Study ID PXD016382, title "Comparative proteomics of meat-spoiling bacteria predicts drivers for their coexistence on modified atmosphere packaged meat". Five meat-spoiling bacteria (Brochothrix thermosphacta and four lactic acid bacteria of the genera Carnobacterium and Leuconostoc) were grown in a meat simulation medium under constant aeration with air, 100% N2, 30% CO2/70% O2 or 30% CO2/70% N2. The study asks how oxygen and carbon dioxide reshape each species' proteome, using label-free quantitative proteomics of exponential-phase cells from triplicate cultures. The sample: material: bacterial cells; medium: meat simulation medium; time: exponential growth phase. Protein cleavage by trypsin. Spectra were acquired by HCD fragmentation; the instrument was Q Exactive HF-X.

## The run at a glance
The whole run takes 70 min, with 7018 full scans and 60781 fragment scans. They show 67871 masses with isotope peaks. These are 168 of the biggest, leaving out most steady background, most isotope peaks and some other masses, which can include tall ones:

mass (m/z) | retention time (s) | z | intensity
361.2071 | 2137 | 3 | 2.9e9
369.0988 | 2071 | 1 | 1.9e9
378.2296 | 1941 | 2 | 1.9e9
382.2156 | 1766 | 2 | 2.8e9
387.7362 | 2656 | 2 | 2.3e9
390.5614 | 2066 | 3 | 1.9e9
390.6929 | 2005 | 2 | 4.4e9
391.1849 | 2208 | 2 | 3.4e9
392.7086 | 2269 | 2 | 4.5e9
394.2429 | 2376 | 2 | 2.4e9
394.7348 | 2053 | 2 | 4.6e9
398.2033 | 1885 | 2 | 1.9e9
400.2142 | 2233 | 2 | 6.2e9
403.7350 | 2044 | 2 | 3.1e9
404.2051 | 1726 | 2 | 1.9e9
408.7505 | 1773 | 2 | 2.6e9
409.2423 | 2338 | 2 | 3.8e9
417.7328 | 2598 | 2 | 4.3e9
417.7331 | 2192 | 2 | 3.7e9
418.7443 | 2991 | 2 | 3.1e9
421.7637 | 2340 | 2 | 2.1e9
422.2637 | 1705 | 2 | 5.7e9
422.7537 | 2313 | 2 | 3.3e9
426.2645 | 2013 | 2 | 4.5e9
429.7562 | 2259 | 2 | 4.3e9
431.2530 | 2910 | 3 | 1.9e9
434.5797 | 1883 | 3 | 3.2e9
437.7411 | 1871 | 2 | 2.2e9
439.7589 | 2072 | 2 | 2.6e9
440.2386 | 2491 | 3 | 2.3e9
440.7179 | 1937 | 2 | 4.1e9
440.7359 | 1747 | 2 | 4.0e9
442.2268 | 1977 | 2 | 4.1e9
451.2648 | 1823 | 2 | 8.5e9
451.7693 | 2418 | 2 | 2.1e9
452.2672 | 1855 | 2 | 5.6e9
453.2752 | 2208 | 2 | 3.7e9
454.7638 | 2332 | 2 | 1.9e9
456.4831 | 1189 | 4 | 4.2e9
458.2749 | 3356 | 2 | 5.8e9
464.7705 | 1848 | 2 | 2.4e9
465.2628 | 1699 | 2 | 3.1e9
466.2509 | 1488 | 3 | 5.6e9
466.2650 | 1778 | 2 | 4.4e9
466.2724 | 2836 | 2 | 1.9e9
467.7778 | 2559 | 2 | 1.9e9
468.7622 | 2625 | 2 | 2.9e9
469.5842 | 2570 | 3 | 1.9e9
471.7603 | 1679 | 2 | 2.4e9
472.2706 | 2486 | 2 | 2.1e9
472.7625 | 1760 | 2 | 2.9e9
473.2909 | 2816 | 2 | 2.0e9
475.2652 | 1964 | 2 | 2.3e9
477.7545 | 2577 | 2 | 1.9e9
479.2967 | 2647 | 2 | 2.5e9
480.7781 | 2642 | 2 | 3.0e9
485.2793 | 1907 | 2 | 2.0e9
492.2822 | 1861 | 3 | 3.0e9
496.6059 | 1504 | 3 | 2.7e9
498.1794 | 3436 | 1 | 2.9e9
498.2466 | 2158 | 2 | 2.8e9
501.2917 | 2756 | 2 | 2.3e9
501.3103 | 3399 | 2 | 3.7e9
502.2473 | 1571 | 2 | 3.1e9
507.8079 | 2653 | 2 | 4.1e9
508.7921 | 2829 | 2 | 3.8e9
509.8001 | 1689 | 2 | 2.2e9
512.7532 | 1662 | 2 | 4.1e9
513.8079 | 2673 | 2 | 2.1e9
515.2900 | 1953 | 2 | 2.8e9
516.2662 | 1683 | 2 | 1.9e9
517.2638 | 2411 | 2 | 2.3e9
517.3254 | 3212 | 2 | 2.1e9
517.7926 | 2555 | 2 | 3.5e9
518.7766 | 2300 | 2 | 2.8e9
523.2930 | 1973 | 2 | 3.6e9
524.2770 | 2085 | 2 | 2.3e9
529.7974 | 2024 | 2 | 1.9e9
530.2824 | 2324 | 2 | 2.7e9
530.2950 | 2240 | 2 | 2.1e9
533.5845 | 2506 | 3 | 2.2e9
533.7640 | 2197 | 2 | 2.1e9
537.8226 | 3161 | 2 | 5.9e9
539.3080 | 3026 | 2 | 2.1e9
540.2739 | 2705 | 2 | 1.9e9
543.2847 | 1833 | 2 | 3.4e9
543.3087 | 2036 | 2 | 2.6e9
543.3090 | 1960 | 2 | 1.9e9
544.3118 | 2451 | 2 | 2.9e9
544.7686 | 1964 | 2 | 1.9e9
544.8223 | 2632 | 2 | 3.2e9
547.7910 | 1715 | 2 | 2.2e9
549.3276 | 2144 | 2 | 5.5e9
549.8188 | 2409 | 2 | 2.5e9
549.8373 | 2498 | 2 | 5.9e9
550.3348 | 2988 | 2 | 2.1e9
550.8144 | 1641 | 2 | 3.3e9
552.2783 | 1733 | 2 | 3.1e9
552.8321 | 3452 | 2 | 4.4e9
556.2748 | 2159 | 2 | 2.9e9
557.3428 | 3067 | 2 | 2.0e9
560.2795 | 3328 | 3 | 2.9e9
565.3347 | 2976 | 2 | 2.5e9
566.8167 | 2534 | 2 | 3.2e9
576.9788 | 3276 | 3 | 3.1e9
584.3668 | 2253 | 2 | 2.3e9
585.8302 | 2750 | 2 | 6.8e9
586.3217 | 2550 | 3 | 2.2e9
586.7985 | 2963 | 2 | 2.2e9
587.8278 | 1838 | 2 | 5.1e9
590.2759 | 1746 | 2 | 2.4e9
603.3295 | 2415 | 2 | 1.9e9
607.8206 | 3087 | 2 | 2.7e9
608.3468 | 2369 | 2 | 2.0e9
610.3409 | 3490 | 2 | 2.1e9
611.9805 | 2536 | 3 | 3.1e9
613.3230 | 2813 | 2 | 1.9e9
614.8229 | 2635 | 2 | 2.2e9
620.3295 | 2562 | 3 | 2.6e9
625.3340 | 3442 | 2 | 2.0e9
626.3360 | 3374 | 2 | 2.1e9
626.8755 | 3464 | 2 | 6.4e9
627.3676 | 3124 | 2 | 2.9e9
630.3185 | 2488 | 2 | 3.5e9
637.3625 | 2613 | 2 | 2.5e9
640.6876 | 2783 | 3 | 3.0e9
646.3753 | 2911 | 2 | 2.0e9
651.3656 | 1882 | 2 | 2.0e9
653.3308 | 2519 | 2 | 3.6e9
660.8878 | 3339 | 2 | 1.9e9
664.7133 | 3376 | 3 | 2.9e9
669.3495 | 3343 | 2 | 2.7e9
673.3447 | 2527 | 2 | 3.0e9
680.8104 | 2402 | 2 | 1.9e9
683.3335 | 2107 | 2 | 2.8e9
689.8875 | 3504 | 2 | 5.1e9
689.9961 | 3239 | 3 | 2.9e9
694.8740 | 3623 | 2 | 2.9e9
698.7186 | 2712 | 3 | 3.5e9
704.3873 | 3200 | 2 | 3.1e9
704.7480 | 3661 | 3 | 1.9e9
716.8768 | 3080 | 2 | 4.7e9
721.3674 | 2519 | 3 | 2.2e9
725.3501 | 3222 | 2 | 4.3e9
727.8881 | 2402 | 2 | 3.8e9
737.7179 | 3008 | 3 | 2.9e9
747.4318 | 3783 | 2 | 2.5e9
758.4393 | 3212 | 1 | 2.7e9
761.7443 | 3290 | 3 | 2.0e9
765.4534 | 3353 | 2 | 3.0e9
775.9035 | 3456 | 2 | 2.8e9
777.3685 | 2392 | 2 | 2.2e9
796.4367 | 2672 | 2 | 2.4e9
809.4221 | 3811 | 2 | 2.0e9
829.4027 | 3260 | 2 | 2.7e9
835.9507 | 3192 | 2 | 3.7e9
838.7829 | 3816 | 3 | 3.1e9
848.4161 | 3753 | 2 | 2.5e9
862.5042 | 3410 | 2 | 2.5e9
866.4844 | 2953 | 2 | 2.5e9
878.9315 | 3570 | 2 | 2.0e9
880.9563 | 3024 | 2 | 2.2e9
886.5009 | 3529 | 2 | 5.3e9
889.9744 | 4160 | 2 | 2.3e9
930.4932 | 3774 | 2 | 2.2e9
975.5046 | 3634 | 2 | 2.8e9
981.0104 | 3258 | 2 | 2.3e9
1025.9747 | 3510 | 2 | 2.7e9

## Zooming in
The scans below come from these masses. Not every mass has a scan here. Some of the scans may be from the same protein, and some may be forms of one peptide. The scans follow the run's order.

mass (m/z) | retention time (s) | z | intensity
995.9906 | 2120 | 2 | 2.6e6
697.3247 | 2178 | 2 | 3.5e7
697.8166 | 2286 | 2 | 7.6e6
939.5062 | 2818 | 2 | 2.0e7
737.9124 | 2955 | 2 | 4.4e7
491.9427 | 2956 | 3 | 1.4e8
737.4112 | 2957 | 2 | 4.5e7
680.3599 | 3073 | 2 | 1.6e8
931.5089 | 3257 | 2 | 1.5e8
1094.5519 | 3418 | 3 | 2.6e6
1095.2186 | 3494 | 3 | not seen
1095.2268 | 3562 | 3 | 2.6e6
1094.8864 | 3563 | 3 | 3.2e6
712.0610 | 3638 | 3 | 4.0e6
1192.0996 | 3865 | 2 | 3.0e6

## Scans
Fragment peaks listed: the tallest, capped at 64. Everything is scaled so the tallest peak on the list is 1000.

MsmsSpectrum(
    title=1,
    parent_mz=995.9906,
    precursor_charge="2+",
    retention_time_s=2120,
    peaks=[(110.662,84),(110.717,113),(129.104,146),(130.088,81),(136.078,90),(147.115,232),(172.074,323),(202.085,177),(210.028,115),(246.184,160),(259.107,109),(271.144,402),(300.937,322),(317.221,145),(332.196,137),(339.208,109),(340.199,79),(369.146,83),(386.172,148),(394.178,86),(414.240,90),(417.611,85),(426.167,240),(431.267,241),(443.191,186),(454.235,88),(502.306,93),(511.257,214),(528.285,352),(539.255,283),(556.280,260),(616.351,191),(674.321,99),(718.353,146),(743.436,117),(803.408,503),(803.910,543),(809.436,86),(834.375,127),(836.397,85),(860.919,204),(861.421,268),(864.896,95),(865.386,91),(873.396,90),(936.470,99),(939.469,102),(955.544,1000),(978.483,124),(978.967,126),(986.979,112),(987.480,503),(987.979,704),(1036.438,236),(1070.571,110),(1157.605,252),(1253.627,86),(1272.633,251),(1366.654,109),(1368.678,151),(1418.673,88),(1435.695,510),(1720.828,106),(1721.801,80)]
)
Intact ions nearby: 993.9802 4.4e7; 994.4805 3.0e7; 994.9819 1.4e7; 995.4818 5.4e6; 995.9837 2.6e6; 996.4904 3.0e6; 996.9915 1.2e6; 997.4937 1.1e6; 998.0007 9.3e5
Fragment assignments: 147.12 [y1 +K]; 246.18 [y2 +V]; 317.22 [y3 +A]; 431.27 [y4 +N]; 502.31 [y5 +A]; 616.35 [y6 +N]; 955.54 [y9 +PNK]; 1070.57 [y10 +D]; 1157.61 [y11 +S]; 1272.63 [y12 +D]; 1435.70 [y13 +Y]; 718.35 [y13(2+)]; 803.41 [y15(2+) +GI]; 1720.83 [y16 +D]; 860.92 [y16(2+)]; 172.07 [b2 +NG]; 271.14 [b3 +V]; 386.17 [b4 +D]; 443.19 [b5 +G]; 556.28 [b6 +I]; 834.38 [b8 +YD]; 1036.44 [b10 +SD]; 873.40 [b17(2+)]; 129.10 [y1-H2O]; 130.09 [y1-NH3]; 414.24 [y4-NH3]; 1418.67 [y13-NH3]; 369.15 [b4-NH3]; 426.17 [b5-NH3]; 539.26 [b6-NH3]; 864.90 [b17-NH3(2+)]; 528.29 [a6]; 986.98 [prec-H2O(2+)]; 987.48 [prec-NH3(2+)]; 340.20 [int. PNK]; 136.08 [imm Y]; 803.91 [y15(2+) M+1]; 861.42 [y16(2+) M+1]; 987.98 [prec-NH3(2+) M+1]
Interpretation: NGVDGIYDSDPNKNANAVK (confidence 0.99)
From: Uridylate kinase (pyrH, A0ABS7V3X4)

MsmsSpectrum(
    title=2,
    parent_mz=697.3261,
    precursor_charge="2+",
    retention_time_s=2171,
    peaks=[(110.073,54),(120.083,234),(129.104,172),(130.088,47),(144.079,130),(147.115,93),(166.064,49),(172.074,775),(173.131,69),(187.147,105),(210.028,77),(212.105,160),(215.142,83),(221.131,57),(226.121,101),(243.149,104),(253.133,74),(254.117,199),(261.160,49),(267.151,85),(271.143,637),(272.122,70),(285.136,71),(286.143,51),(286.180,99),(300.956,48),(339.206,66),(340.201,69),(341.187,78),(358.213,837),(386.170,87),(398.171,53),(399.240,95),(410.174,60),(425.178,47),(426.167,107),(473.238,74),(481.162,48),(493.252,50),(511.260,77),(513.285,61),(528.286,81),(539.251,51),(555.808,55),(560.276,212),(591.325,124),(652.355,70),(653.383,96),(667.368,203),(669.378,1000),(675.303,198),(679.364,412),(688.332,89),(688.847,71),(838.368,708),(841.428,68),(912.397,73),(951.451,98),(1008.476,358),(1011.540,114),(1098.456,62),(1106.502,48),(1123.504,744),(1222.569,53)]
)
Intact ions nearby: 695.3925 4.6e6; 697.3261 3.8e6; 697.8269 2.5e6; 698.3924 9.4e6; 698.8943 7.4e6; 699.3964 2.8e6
Against scan 1, the neutral mass is about 597.33 Da lighter. The peaks in common include scan 1's b2, b3, b4 and y1. Shifted by that mass: scan 1's y9 to 358.21 (y3 here), y10 to 473.24 (y4 here), y11 to 560.28 (y5 here), y12 to 675.30 (y6 here), y13 to 838.37 (y7 here).
Fragment assignments: 147.12 [y1 +K]; 261.16 [y2 +N]; 358.21 [y3 +P]; 473.24 [y4 +D]; 560.28 [y5 +S]; 675.30 [y6 +D]; 838.37 [y7 +Y]; 951.45 [y8 +I]; 1008.48 [y9 +G]; 1123.50 [y10 +D]; 1222.57 [y11 +V]; 172.07 [b2 +NG]; 271.14 [b3 +V]; 386.17 [b4 +D]; 129.10 [y1-H2O]; 130.09 [y1-NH3]; 340.20 [y3-H2O]; 341.19 [y3-NH3]; 253.13 [b3-H2O]; 254.12 [b3-NH3]; 425.18 [b5-H2O]; 426.17 [b5-NH3]; 539.25 [b6-NH3]; 144.08 [a2]; 243.15 [a3]; 212.11 [int. PN]; 286.14 [int. DGI]; 481.16 [int. YDSD]
Interpretation: NGVDGIYDSDPNK (confidence 0.99)
From: Uridylate kinase (pyrH, A0ABS7V3X4)

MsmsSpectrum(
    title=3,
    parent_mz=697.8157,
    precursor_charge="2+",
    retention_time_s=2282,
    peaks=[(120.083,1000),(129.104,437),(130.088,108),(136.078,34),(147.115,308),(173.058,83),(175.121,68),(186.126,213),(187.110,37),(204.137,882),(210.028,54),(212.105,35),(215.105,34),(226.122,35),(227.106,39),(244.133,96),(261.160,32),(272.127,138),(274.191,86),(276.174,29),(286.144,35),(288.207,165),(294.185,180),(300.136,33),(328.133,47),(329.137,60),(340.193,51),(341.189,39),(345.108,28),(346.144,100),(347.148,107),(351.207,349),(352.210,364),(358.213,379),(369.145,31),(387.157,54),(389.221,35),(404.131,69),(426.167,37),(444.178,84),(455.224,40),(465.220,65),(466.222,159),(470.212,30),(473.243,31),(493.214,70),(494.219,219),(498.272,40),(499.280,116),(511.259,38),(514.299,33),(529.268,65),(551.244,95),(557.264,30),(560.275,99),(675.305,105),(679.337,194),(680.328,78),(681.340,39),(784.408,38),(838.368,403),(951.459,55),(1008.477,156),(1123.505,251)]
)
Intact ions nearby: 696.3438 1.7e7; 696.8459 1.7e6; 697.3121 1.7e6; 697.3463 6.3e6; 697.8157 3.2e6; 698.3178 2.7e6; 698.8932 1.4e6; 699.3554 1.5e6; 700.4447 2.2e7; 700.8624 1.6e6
Compared with scan 2, this peptide measures about 0.98 Da heavier. Shared peaks include scan 2's y3, y4, y5, y6, y7, y8, y9 and y10. Shifted by that mass: that scan's b2 to 173.06, b3 to 272.13, b4 to 387.16.
Fragment assignments: 147.12 [y1 +K]; 261.16 [y2 +N]; 358.21 [y3 +P]; 473.24 [y4 +D]; 560.28 [y5 +S]; 675.31 [y6 +D]; 838.37 [y7 +Y]; 951.46 [y8 +I]; 1008.48 [y9 +G]; 1123.51 [y10 +D]; 173.06 [b2 +N[Deamidated]G]; 272.13 [b3 +V]; 387.16 [b4 +D]; 444.18 [b5 +G]; 557.26 [b6 +I]; 129.10 [y1-H2O]; 130.09 [y1-NH3]; 341.19 [y3-NH3]; 369.15 [b4-H2O]; 426.17 [b5-H2O]; 244.13 [a3]; 529.27 [a6]; 286.14 [int. DGI]; 136.08 [imm Y]
Interpretation: N[Deamidated]GVDGIYDSDPNK (confidence 0.99)
From: Uridylate kinase (pyrH, A0ABS7V3X4)

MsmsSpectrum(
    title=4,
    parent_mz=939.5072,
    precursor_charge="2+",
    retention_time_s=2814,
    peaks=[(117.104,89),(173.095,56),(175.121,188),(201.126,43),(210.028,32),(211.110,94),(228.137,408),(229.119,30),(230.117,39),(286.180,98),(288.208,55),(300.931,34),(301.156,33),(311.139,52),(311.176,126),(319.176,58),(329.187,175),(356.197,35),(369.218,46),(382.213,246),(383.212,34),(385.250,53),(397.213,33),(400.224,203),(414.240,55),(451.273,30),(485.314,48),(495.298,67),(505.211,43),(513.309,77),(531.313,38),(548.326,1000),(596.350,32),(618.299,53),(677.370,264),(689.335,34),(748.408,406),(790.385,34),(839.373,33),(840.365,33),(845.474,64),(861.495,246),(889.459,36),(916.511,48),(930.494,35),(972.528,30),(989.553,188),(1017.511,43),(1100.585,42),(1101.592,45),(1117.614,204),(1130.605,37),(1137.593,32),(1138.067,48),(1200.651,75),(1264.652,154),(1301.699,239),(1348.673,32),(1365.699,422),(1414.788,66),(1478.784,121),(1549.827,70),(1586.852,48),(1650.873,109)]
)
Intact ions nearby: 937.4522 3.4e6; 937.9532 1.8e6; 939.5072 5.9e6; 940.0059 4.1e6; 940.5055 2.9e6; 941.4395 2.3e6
Fragment assignments: 175.12 [y1 +R]; 288.21 [y2 +I]; 451.27 [y3 +Y]; 548.33 [y4 +P]; 677.37 [y5 +E]; 748.41 [y6 +A]; 861.50 [y7 +I]; 989.55 [y8 +Q]; 1117.61 [y9 +Q]; 1264.65 [y10 +M[Oxidation]]; 1365.70 [y11 +T]; 1478.78 [y12 +I]; 1549.83 [y13 +A]; 1650.87 [y14 +T]; 228.14 [b2 +VQ]; 329.19 [b3 +T]; 400.22 [b4 +A]; 513.31 [b5 +I]; 889.46 [b8 +TM[Oxidation]Q]; 1017.51 [b9 +Q]; 1130.61 [b10 +I]; 972.53 [y8-NH3]; 1100.59 [y9-NH3]; 1200.65 [y10-CH4SO]; 1301.70 [y11-CH4SO]; 1348.67 [y11-NH3]; 1414.79 [y12-CH4SO]; 211.11 [b2-NH3]; 311.18 [b3-H2O]; 382.21 [b4-H2O]; 495.30 [b5-H2O]; 596.35 [b6-H2O]; 485.31 [a5]; 930.49 [prec-H2O(2+)]; 173.10 [int. TA]; 230.12 [int. QT]; 286.18 [int. TAI]; 301.16 [int. QTA]; 414.24 [int. QTAI]; 505.21 [int. TM[Oxidation]QQ]; 1101.59 [y9-NH3 M+1]
Interpretation: VQTAITM[Oxidation]QQIAEPYIR (confidence 0.99)
From: Uridylate kinase (pyrH, A0ABS7V3X4)

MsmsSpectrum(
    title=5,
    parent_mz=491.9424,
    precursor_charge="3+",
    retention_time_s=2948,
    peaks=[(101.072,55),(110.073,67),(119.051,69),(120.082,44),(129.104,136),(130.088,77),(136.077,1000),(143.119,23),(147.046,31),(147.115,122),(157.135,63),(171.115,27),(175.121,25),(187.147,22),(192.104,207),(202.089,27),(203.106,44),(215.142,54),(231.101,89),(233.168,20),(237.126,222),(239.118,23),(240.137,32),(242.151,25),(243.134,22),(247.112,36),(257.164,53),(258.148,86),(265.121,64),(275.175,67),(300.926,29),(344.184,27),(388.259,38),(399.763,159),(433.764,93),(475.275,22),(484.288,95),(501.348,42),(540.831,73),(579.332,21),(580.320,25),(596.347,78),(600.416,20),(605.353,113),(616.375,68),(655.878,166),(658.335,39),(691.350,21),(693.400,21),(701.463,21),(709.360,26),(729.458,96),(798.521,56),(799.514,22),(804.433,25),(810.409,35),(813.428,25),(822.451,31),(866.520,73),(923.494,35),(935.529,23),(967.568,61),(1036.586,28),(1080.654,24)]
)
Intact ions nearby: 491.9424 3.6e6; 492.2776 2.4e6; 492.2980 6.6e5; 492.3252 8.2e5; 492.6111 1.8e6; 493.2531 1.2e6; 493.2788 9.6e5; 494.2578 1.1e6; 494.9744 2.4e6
Fragment assignments: 147.12 [y1 +K]; 275.18 [y2 +Q]; 388.26 [y3 +L]; 501.35 [y4 +I]; 616.38 [y5 +D]; 729.46 [y6 +L]; 866.52 [y7 +H]; 433.76 [y7(2+)]; 967.57 [y8 +T]; 484.29 [y8(2+)]; 1080.65 [y9 +L]; 540.83 [y9(2+)]; 605.35 [y10(2+) +E]; 655.88 [y11(2+) +T]; 265.12 [b2 +YT]; 129.10 [y1-H2O]; 130.09 [y1-NH3]; 257.16 [y2-H2O]; 258.15 [y2-NH3]; 596.35 [y10-H2O(2+)]; 247.11 [b2-H2O]; 237.13 [a2]; 187.15 [int. LT-CO]; 203.11 [int. TE-CO]; 215.14 [int. LT]; 231.10 [int. TE]; 239.12 [int. TH]; 242.15 [int. LQ]; 243.13 [int. EL]; 344.18 [int. TEL]; 101.07 [imm Q]; 110.07 [imm H]; 136.08 [imm Y]
Interpretation: YTELTHLDILQK (confidence 0.99)
From: Uridylate kinase (pyrH, A0ABS7V3X4)

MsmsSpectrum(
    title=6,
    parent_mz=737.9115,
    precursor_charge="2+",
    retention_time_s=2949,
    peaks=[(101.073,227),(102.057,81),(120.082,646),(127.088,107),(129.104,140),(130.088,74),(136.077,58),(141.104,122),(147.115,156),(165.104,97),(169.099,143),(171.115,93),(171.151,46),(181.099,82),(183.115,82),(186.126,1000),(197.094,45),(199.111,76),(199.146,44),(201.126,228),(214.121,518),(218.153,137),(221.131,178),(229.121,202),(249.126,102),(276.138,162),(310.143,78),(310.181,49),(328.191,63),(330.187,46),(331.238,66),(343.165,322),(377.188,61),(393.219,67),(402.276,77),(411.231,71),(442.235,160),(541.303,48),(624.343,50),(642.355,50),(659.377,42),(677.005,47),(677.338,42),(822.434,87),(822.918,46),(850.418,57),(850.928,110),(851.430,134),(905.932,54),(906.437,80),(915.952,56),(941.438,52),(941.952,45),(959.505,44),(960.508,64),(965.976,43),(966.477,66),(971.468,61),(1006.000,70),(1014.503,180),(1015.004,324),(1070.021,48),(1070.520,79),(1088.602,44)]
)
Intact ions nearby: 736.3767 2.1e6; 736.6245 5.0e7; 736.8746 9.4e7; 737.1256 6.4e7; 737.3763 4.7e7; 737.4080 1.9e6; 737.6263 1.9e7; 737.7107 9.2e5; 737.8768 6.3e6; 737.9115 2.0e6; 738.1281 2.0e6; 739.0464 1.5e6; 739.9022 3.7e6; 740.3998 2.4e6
Fragment assignments: 147.12 [y1 +K]; 129.10 [y1-H2O]; 130.09 [y1-NH3]; 102.06 [imm E]; 136.08 [imm Y]
Interpretation: YTELTHLDILQK isolated at M+1 (confidence 0.35)
From: Uridylate kinase (pyrH, A0ABS7V3X4), if the peptide is right

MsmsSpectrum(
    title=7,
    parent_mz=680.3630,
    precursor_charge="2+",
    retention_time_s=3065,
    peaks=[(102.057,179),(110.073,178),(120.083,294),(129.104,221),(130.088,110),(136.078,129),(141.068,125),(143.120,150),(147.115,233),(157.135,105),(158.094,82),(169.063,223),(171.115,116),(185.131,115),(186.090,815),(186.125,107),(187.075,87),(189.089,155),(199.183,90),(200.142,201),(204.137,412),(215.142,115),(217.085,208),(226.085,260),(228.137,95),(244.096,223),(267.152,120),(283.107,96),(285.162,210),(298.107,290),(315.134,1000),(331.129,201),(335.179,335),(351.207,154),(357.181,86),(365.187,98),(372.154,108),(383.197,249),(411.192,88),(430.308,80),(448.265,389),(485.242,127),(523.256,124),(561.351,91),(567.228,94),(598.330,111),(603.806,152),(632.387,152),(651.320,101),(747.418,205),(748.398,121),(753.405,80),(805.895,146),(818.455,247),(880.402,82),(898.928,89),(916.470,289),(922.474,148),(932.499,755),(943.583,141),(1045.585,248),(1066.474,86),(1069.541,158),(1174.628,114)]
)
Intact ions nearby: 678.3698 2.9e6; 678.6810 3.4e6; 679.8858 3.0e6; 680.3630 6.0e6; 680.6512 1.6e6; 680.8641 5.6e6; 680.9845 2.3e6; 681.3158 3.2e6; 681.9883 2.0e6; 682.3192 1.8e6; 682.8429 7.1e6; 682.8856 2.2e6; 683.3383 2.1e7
Fragment assignments: 147.12 [y1 +K]; 204.14 [y2 +G]; 335.18 [y3 +M]; 448.27 [y4 +L]; 561.35 [y5 +I]; 632.39 [y6 +A]; 747.42 [y7 +D]; 818.46 [y8 +A]; 932.50 [y9 +N]; 1045.59 [y10 +I]; 1174.63 [y11 +E]; 186.09 [b2 +AN]; 315.13 [b3 +E]; 129.10 [y1-H2O]; 130.09 [y1-NH3]; 186.13 [y2-H2O]; 169.06 [b2-NH3]; 298.11 [b3-NH3]; 411.19 [b4-NH3]; 158.09 [a2]; 157.14 [int. AI-CO]; 185.13 [int. AI]; 187.08 [int. AD]; 200.14 [int. IN-CO]; 226.09 [int. NE-H2O]; 228.14 [int. IN]; 244.10 [int. NE]; 357.18 [int. NEI]; 372.15 [int. NADA]; 102.06 [imm E]
Interpretation: ANEINADAILMGK (confidence 0.99)
From: Uridylate kinase (pyrH, A0ABS7V3X4)

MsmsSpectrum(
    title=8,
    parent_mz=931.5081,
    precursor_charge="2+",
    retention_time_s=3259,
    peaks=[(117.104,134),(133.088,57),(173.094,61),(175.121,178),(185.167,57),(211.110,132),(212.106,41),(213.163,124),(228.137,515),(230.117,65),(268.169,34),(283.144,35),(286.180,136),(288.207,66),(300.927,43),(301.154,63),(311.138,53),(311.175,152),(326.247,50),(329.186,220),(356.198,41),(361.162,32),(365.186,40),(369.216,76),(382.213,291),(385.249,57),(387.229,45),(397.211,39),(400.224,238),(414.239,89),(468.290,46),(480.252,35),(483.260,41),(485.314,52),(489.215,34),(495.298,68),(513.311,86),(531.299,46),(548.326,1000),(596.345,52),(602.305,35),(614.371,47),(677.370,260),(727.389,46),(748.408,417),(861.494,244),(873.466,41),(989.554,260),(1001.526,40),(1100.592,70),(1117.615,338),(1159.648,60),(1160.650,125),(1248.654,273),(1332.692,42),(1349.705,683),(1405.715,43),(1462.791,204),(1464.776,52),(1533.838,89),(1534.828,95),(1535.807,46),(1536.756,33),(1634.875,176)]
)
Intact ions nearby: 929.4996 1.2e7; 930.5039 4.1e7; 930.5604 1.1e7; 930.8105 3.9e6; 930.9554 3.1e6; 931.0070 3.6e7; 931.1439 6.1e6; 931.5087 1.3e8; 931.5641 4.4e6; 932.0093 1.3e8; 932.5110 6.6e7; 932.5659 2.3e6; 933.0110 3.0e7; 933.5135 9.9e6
Relative to scan 4, this peptide measures about 16.00 Da lighter. The peaks in common include scan 4's y1, y2, y4, y5, y6, y7, y8 and y9. Moved by the same mass: scan 4's b8 to 873.47, b9 to 1001.53, y10 to 1248.65, y11 to 1349.71, y12 to 1462.79.
Fragment assignments: 175.12 [y1 +R]; 288.21 [y2 +I]; 548.33 [y4 +PY]; 677.37 [y5 +E]; 748.41 [y6 +A]; 861.49 [y7 +I]; 989.55 [y8 +Q]; 1117.62 [y9 +Q]; 1248.65 [y10 +M]; 1349.71 [y11 +T]; 1462.79 [y12 +I]; 1533.84 [y13 +A]; 1634.88 [y14 +T]; 228.14 [b2 +VQ]; 329.19 [b3 +T]; 400.22 [b4 +A]; 513.31 [b5 +I]; 873.47 [b8 +TMQ]; 1001.53 [b9 +Q]; 531.30 [y4-NH3]; 1100.59 [y9-NH3]; 211.11 [b2-NH3]; 311.18 [b3-H2O]; 382.21 [b4-H2O]; 495.30 [b5-H2O]; 596.35 [b6-H2O]; 727.39 [b7-H2O]; 485.31 [a5]; 173.09 [int. TA]; 212.11 [int. QT-H2O]; 230.12 [int. QT]; 268.17 [int. TAI-H2O]; 283.14 [int. QTA-H2O]; 286.18 [int. TAI]; 301.15 [int. QTA]; 387.23 [int. TAIT]; 414.24 [int. QTAI]; 489.22 [int. TMQQ]
Interpretation: VQTAITMQQIAEPYIR (confidence 0.99)
From: Uridylate kinase (pyrH, A0ABS7V3X4)

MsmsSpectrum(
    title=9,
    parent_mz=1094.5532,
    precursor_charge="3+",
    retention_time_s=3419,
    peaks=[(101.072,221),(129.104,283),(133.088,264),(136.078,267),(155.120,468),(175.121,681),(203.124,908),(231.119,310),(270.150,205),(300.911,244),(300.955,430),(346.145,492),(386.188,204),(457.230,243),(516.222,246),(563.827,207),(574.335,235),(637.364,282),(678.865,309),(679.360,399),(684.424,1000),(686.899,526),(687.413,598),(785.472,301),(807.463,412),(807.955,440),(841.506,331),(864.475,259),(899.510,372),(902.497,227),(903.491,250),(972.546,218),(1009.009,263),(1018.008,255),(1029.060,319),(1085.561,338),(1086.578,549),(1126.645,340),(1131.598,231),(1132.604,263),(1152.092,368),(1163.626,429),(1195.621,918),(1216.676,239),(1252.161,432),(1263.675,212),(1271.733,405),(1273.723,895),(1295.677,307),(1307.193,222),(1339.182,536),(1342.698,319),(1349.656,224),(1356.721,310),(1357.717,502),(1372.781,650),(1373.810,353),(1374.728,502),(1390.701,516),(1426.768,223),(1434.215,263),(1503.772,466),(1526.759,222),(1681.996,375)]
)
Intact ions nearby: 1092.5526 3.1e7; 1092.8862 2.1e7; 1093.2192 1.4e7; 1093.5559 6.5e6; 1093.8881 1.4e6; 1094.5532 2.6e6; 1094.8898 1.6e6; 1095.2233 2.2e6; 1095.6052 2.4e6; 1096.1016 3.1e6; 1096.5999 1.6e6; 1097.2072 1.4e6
Fragment assignments: 175.12 [y1 +R]; 684.42 [y6]; 785.47 [y7 +T]; 899.51 [y8 +N]; 1126.65 [y10 +NL]; 563.83 [y10(2+)]; 1273.72 [y11 +F]; 637.36 [y11(2+)]; 1372.78 [y12 +V]; 686.90 [y12(2+)]; 1682.00 [y15 +PLV]; 841.51 [y15(2+)]; 1029.06 [y18(2+) +NNM[Oxidation]]; 1086.58 [y19(2+) +D]; 1152.09 [y20(2+) +M]; 1195.62 [y21(2+) +S]; 1252.16 [y22(2+) +L]; 1295.68 [y23(2+) +S]; 1339.18 [y24(2+) +S]; 1374.73 [y25(2+) +A]; 231.12 [b2 +VM]; 346.15 [b3 +D]; 1263.68 [y23-CH4SO(2+)]; 1307.19 [y24-CH4SO(2+)]; 516.22 [b5-H2O]; 203.12 [a2]
Interpretation: VMDSTASSLSMDNNM[Oxidation]PLVVFNLNTPGNLKR (confidence 0.98)
From: Uridylate kinase (pyrH, A0ABS7V3X4)

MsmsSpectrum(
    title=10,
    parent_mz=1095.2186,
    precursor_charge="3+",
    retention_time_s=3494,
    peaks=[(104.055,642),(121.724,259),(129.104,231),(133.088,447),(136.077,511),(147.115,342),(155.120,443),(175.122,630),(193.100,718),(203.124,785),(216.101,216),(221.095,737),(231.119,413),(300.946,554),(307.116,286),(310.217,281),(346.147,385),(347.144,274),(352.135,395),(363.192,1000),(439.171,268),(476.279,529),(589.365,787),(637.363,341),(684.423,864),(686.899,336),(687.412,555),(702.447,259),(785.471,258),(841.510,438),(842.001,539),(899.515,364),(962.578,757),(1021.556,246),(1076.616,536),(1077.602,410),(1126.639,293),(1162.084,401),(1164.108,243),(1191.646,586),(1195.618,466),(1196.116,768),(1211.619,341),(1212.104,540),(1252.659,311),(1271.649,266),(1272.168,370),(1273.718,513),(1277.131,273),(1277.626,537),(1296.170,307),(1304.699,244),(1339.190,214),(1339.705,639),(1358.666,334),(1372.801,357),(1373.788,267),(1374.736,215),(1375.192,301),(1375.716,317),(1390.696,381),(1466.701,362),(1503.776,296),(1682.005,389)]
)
Fragment assignments: 175.12 [y1 +R]; 684.42 [y6]; 785.47 [y7 +T]; 899.52 [y8 +N]; 1126.64 [y10 +NL]; 1273.72 [y11 +F]; 637.36 [y11(2+)]; 1372.80 [y12 +V]; 686.90 [y12(2+)]; 1682.01 [y15 +PLV]; 841.51 [y15(2+)]; 1021.56 [y18(2+) +N[Deamidated]NM]; 1196.12 [y21(2+) +SM[Oxidation]D]; 1252.66 [y22(2+) +L]; 1296.17 [y23(2+) +S]; 1339.71 [y24(2+) +S]; 1375.19 [y25(2+) +A]; 231.12 [b2 +VM]; 346.15 [b3 +D]; 1164.11 [y21-CH4SO(2+)]; 203.12 [a2]; 310.22 [int. PLV]; 104.06 [imm M]
Interpretation: VMDSTASSLSM[Oxidation]DN[Deamidated]NMPLVVFNLNTPGNLKR isolated at M+1 (confidence 0.45); or VMDSTASSLSM[Oxidation]DNN[Deamidated]MPLVVFNLNTPGNLKR isolated at M+1 (confidence 0.45)
From: Uridylate kinase (pyrH, A0ABS7V3X4)

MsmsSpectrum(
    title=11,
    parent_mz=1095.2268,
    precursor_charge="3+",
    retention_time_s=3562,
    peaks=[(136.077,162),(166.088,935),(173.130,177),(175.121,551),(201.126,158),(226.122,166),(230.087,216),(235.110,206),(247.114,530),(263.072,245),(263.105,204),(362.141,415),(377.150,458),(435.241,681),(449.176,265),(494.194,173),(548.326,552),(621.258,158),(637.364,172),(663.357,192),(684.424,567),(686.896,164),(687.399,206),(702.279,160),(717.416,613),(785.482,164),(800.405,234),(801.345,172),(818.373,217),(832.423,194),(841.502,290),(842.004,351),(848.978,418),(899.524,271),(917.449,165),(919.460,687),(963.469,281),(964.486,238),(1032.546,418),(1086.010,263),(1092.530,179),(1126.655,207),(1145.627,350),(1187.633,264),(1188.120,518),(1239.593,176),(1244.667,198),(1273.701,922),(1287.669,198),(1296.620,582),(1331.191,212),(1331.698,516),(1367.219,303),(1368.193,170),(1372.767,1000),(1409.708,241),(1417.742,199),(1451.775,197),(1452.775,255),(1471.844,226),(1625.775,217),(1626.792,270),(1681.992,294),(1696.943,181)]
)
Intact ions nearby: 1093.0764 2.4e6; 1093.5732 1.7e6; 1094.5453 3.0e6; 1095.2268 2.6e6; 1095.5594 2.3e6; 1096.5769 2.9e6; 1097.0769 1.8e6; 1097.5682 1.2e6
Fragment assignments: 175.12 [y1 +R]; 684.42 [y6]; 785.48 [y7 +T]; 899.52 [y8 +N]; 1126.66 [y10 +NL]; 1273.70 [y11 +F]; 637.36 [y11(2+)]; 1372.77 [y12 +V]; 686.90 [y12(2+)]; 1471.84 [y13 +V]; 1681.99 [y15 +PL]; 841.50 [y15(2+)]; 1287.67 [y23(2+)]; 1331.19 [y24(2+) +S]; 247.11 [b2 +VM[Oxidation]]; 362.14 [b3 +D]; 449.18 [b4 +S]; 621.26 [b6 +TA]; 687.40 [y12(2+) M+1]; 842.00 [y15(2+) M+1]; 1331.70 [y24(2+) M+1]
Interpretation: VM[Oxidation]DSTASSLSMDNNMPLVVFNLNTPGNLKR isolated at M+2 (confidence 0.70); or VM[Oxidation]DSTASSLSMDN[Deamidated]NMPLVVFNLNTPGNLKR isolated at M+1 (confidence 0.10); or VM[Oxidation]DSTASSLSMDNN[Deamidated]MPLVVFNLNTPGNLKR isolated at M+1 (confidence 0.10)
From: Uridylate kinase (pyrH, A0ABS7V3X4)

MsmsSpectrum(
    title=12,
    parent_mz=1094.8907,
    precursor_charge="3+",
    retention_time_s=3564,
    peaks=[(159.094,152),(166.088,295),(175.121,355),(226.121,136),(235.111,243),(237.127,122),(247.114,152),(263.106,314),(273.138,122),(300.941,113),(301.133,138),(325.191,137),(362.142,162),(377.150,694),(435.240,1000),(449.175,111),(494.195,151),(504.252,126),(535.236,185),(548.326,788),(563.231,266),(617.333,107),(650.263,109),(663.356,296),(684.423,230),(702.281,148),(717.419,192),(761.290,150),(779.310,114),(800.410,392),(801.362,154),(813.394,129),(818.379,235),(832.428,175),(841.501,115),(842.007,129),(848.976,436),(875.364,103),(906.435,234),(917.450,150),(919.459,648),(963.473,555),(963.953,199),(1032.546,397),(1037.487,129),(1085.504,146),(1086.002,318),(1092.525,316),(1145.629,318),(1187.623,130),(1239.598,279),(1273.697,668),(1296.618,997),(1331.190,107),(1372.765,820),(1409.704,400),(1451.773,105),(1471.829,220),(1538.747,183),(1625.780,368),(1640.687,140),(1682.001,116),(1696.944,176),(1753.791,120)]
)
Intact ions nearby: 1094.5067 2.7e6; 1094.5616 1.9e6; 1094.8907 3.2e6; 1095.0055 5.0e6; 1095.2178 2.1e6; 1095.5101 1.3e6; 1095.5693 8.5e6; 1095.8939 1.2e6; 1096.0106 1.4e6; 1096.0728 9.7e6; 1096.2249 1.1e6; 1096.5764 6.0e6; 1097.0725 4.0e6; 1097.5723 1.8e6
Fragment assignments: 175.12 [y1 +R]; 684.42 [y6]; 1682.00 [y15]; 841.50 [y15(2+)]; 1187.62 [y21(2+)]; 1331.19 [y24(2+) +SSL]; 247.11 [b2 +VM[Oxidation]]; 362.14 [b3 +D]; 449.18 [b4 +S]; 842.01 [y15(2+) M+1]
Interpretation: VM[Oxidation]DSTASSLSMDNNMPLVVFNLNTPGNLKR isolated at M+1 (confidence 0.90)
From: Uridylate kinase (pyrH, A0ABS7V3X4)

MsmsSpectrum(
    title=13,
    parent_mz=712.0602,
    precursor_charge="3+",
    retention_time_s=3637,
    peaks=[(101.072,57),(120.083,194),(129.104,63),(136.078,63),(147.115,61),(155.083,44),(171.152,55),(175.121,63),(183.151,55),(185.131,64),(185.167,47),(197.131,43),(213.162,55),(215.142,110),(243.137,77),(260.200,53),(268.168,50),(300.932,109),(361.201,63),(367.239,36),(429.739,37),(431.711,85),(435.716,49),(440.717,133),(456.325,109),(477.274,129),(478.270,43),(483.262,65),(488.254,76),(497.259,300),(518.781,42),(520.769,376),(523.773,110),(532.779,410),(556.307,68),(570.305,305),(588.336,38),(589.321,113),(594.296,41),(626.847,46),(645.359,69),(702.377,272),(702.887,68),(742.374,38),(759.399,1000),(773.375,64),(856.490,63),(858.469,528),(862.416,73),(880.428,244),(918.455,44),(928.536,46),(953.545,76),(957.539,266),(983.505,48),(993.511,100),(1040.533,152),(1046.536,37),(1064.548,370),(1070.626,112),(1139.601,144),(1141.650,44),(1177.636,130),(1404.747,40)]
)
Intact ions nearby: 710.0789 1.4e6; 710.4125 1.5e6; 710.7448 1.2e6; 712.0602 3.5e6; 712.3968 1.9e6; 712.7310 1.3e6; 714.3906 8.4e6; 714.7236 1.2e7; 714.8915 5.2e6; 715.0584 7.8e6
Fragment assignments: 175.12 [y1 +R]; 361.20 [y2 +W]; 588.34 [y4 +NL]; 645.36 [y5 +G]; 702.38 [y6 +G]; 759.40 [y7 +G]; 858.47 [y8 +V]; 429.74 [y8(2+)]; 957.54 [y9 +V]; 1070.63 [y10 +I]; 594.30 [b5]; 880.43 [b8 +GTQ]; 440.72 [b8(2+)]; 993.51 [b9 +I]; 497.26 [b9(2+)]; 1064.55 [b10 +A]; 532.78 [b10(2+)]; 1177.64 [b11 +I]; 589.32 [b11(2+)]; 742.37 [y7-NH3]; 862.42 [b8-H2O]; 431.71 [b8-H2O(2+)]; 488.25 [b9-H2O(2+)]; 1046.54 [b10-H2O]; 523.77 [b10-H2O(2+)]; 185.13 [int. IA]; 185.17 [int. IV-CO]; 213.16 [int. IV]; 101.07 [imm Q]
Interpretation: EVHDLGTQIAIVVGGGNLWR (confidence 0.99)
From: Uridylate kinase (pyrH, A0ABS7V3X4)

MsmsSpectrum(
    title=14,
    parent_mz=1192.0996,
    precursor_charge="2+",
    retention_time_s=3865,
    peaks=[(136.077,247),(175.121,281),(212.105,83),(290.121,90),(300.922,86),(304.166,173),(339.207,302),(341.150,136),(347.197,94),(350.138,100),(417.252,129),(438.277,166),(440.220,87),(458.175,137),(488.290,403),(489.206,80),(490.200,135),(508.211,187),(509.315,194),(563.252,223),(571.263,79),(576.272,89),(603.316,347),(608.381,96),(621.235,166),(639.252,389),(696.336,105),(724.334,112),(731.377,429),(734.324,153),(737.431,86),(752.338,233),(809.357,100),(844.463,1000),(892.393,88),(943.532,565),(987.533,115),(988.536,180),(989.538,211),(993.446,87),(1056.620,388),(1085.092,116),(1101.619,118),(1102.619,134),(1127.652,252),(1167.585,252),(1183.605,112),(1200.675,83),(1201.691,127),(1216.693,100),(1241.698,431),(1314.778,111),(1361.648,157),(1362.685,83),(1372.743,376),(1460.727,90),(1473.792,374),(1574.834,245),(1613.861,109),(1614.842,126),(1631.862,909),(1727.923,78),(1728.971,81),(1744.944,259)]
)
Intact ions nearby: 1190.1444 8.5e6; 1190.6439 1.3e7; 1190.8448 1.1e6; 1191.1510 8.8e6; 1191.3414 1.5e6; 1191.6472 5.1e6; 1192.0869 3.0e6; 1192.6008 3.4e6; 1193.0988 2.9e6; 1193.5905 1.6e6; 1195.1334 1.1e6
Fragment assignments: 175.12 [y1 +R]; 304.17 [y2 +E]; 417.25 [y3 +L]; 488.29 [y4 +A]; 603.32 [y5 +D]; 731.38 [y6 +Q]; 844.46 [y7 +L]; 943.53 [y8 +V]; 1056.62 [y9 +L]; 1127.65 [y10 +A]; 1241.70 [y11 +N]; 1372.74 [y12 +M]; 1473.79 [y13 +T]; 1574.83 [y14 +T]; 1631.86 [y15 +G]; 1744.94 [y16 +L]; 350.14 [b3 +ADY]; 508.21 [b5 +TG]; 639.25 [b6 +M]; 752.34 [b7 +L]; 809.36 [b8 +G]; 1613.86 [y15-H2O]; 1614.84 [y15-NH3]; 1727.92 [y16-NH3]; 490.20 [b5-H2O]; 621.24 [b6-H2O]; 734.32 [b7-H2O]; 892.39 [b9-H2O]; 993.45 [b10-H2O]; 290.12 [int. TGM]; 136.08 [imm Y]
Interpretation: ADYTGMLGTTMNALVLQDALER (confidence 0.99)
From: Uridylate kinase (pyrH, A0ABS7V3X4)

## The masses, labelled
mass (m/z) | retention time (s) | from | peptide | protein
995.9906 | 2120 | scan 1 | NGVDGIYDSDPNKNANAVK | pyrH
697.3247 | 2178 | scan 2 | NGVDGIYDSDPNK | pyrH
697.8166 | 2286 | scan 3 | N[Deamidated]GVDGIYDSDPNK | pyrH
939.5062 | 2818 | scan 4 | VQTAITM[Oxidation]QQIAEPYIR | pyrH
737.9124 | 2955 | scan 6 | YTELTHLDILQK isolated at M+1 (only a guess) | pyrH, if the peptide is right
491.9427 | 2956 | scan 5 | YTELTHLDILQK | pyrH
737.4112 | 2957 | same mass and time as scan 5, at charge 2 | YTELTHLDILQK | pyrH
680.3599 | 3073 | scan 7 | ANEINADAILMGK | pyrH
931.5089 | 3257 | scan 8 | VQTAITMQQIAEPYIR | pyrH
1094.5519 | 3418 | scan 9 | VMDSTASSLSMDNNM[Oxidation]PLVVFNLNTPGNLKR | pyrH
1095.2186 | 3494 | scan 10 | VMDSTASSLSM[Oxidation]DN[Deamidated]NMPLVVFNLNTPGNLKR isolated at M+1 (uncertain) | pyrH
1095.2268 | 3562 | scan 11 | VM[Oxidation]DSTASSLSMDNNMPLVVFNLNTPGNLKR isolated at M+2 (uncertain) | pyrH
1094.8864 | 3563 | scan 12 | VM[Oxidation]DSTASSLSMDNNMPLVVFNLNTPGNLKR isolated at M+1 | pyrH
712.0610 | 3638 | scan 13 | EVHDLGTQIAIVVGGGNLWR | pyrH
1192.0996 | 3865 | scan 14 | ADYTGMLGTTMNALVLQDALER | pyrH

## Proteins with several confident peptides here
- Scans 1, 2, 3, 4, 5, 7, 8, 9, 10, 11, 12, 13 and 14: 8 peptides of Uridylate kinase (pyrH, A0ABS7V3X4). These scans cover residues 40-59, 73-94, 101-116, 150-193 and 197-226 of its 241 residues. Scan 6 may belong here too.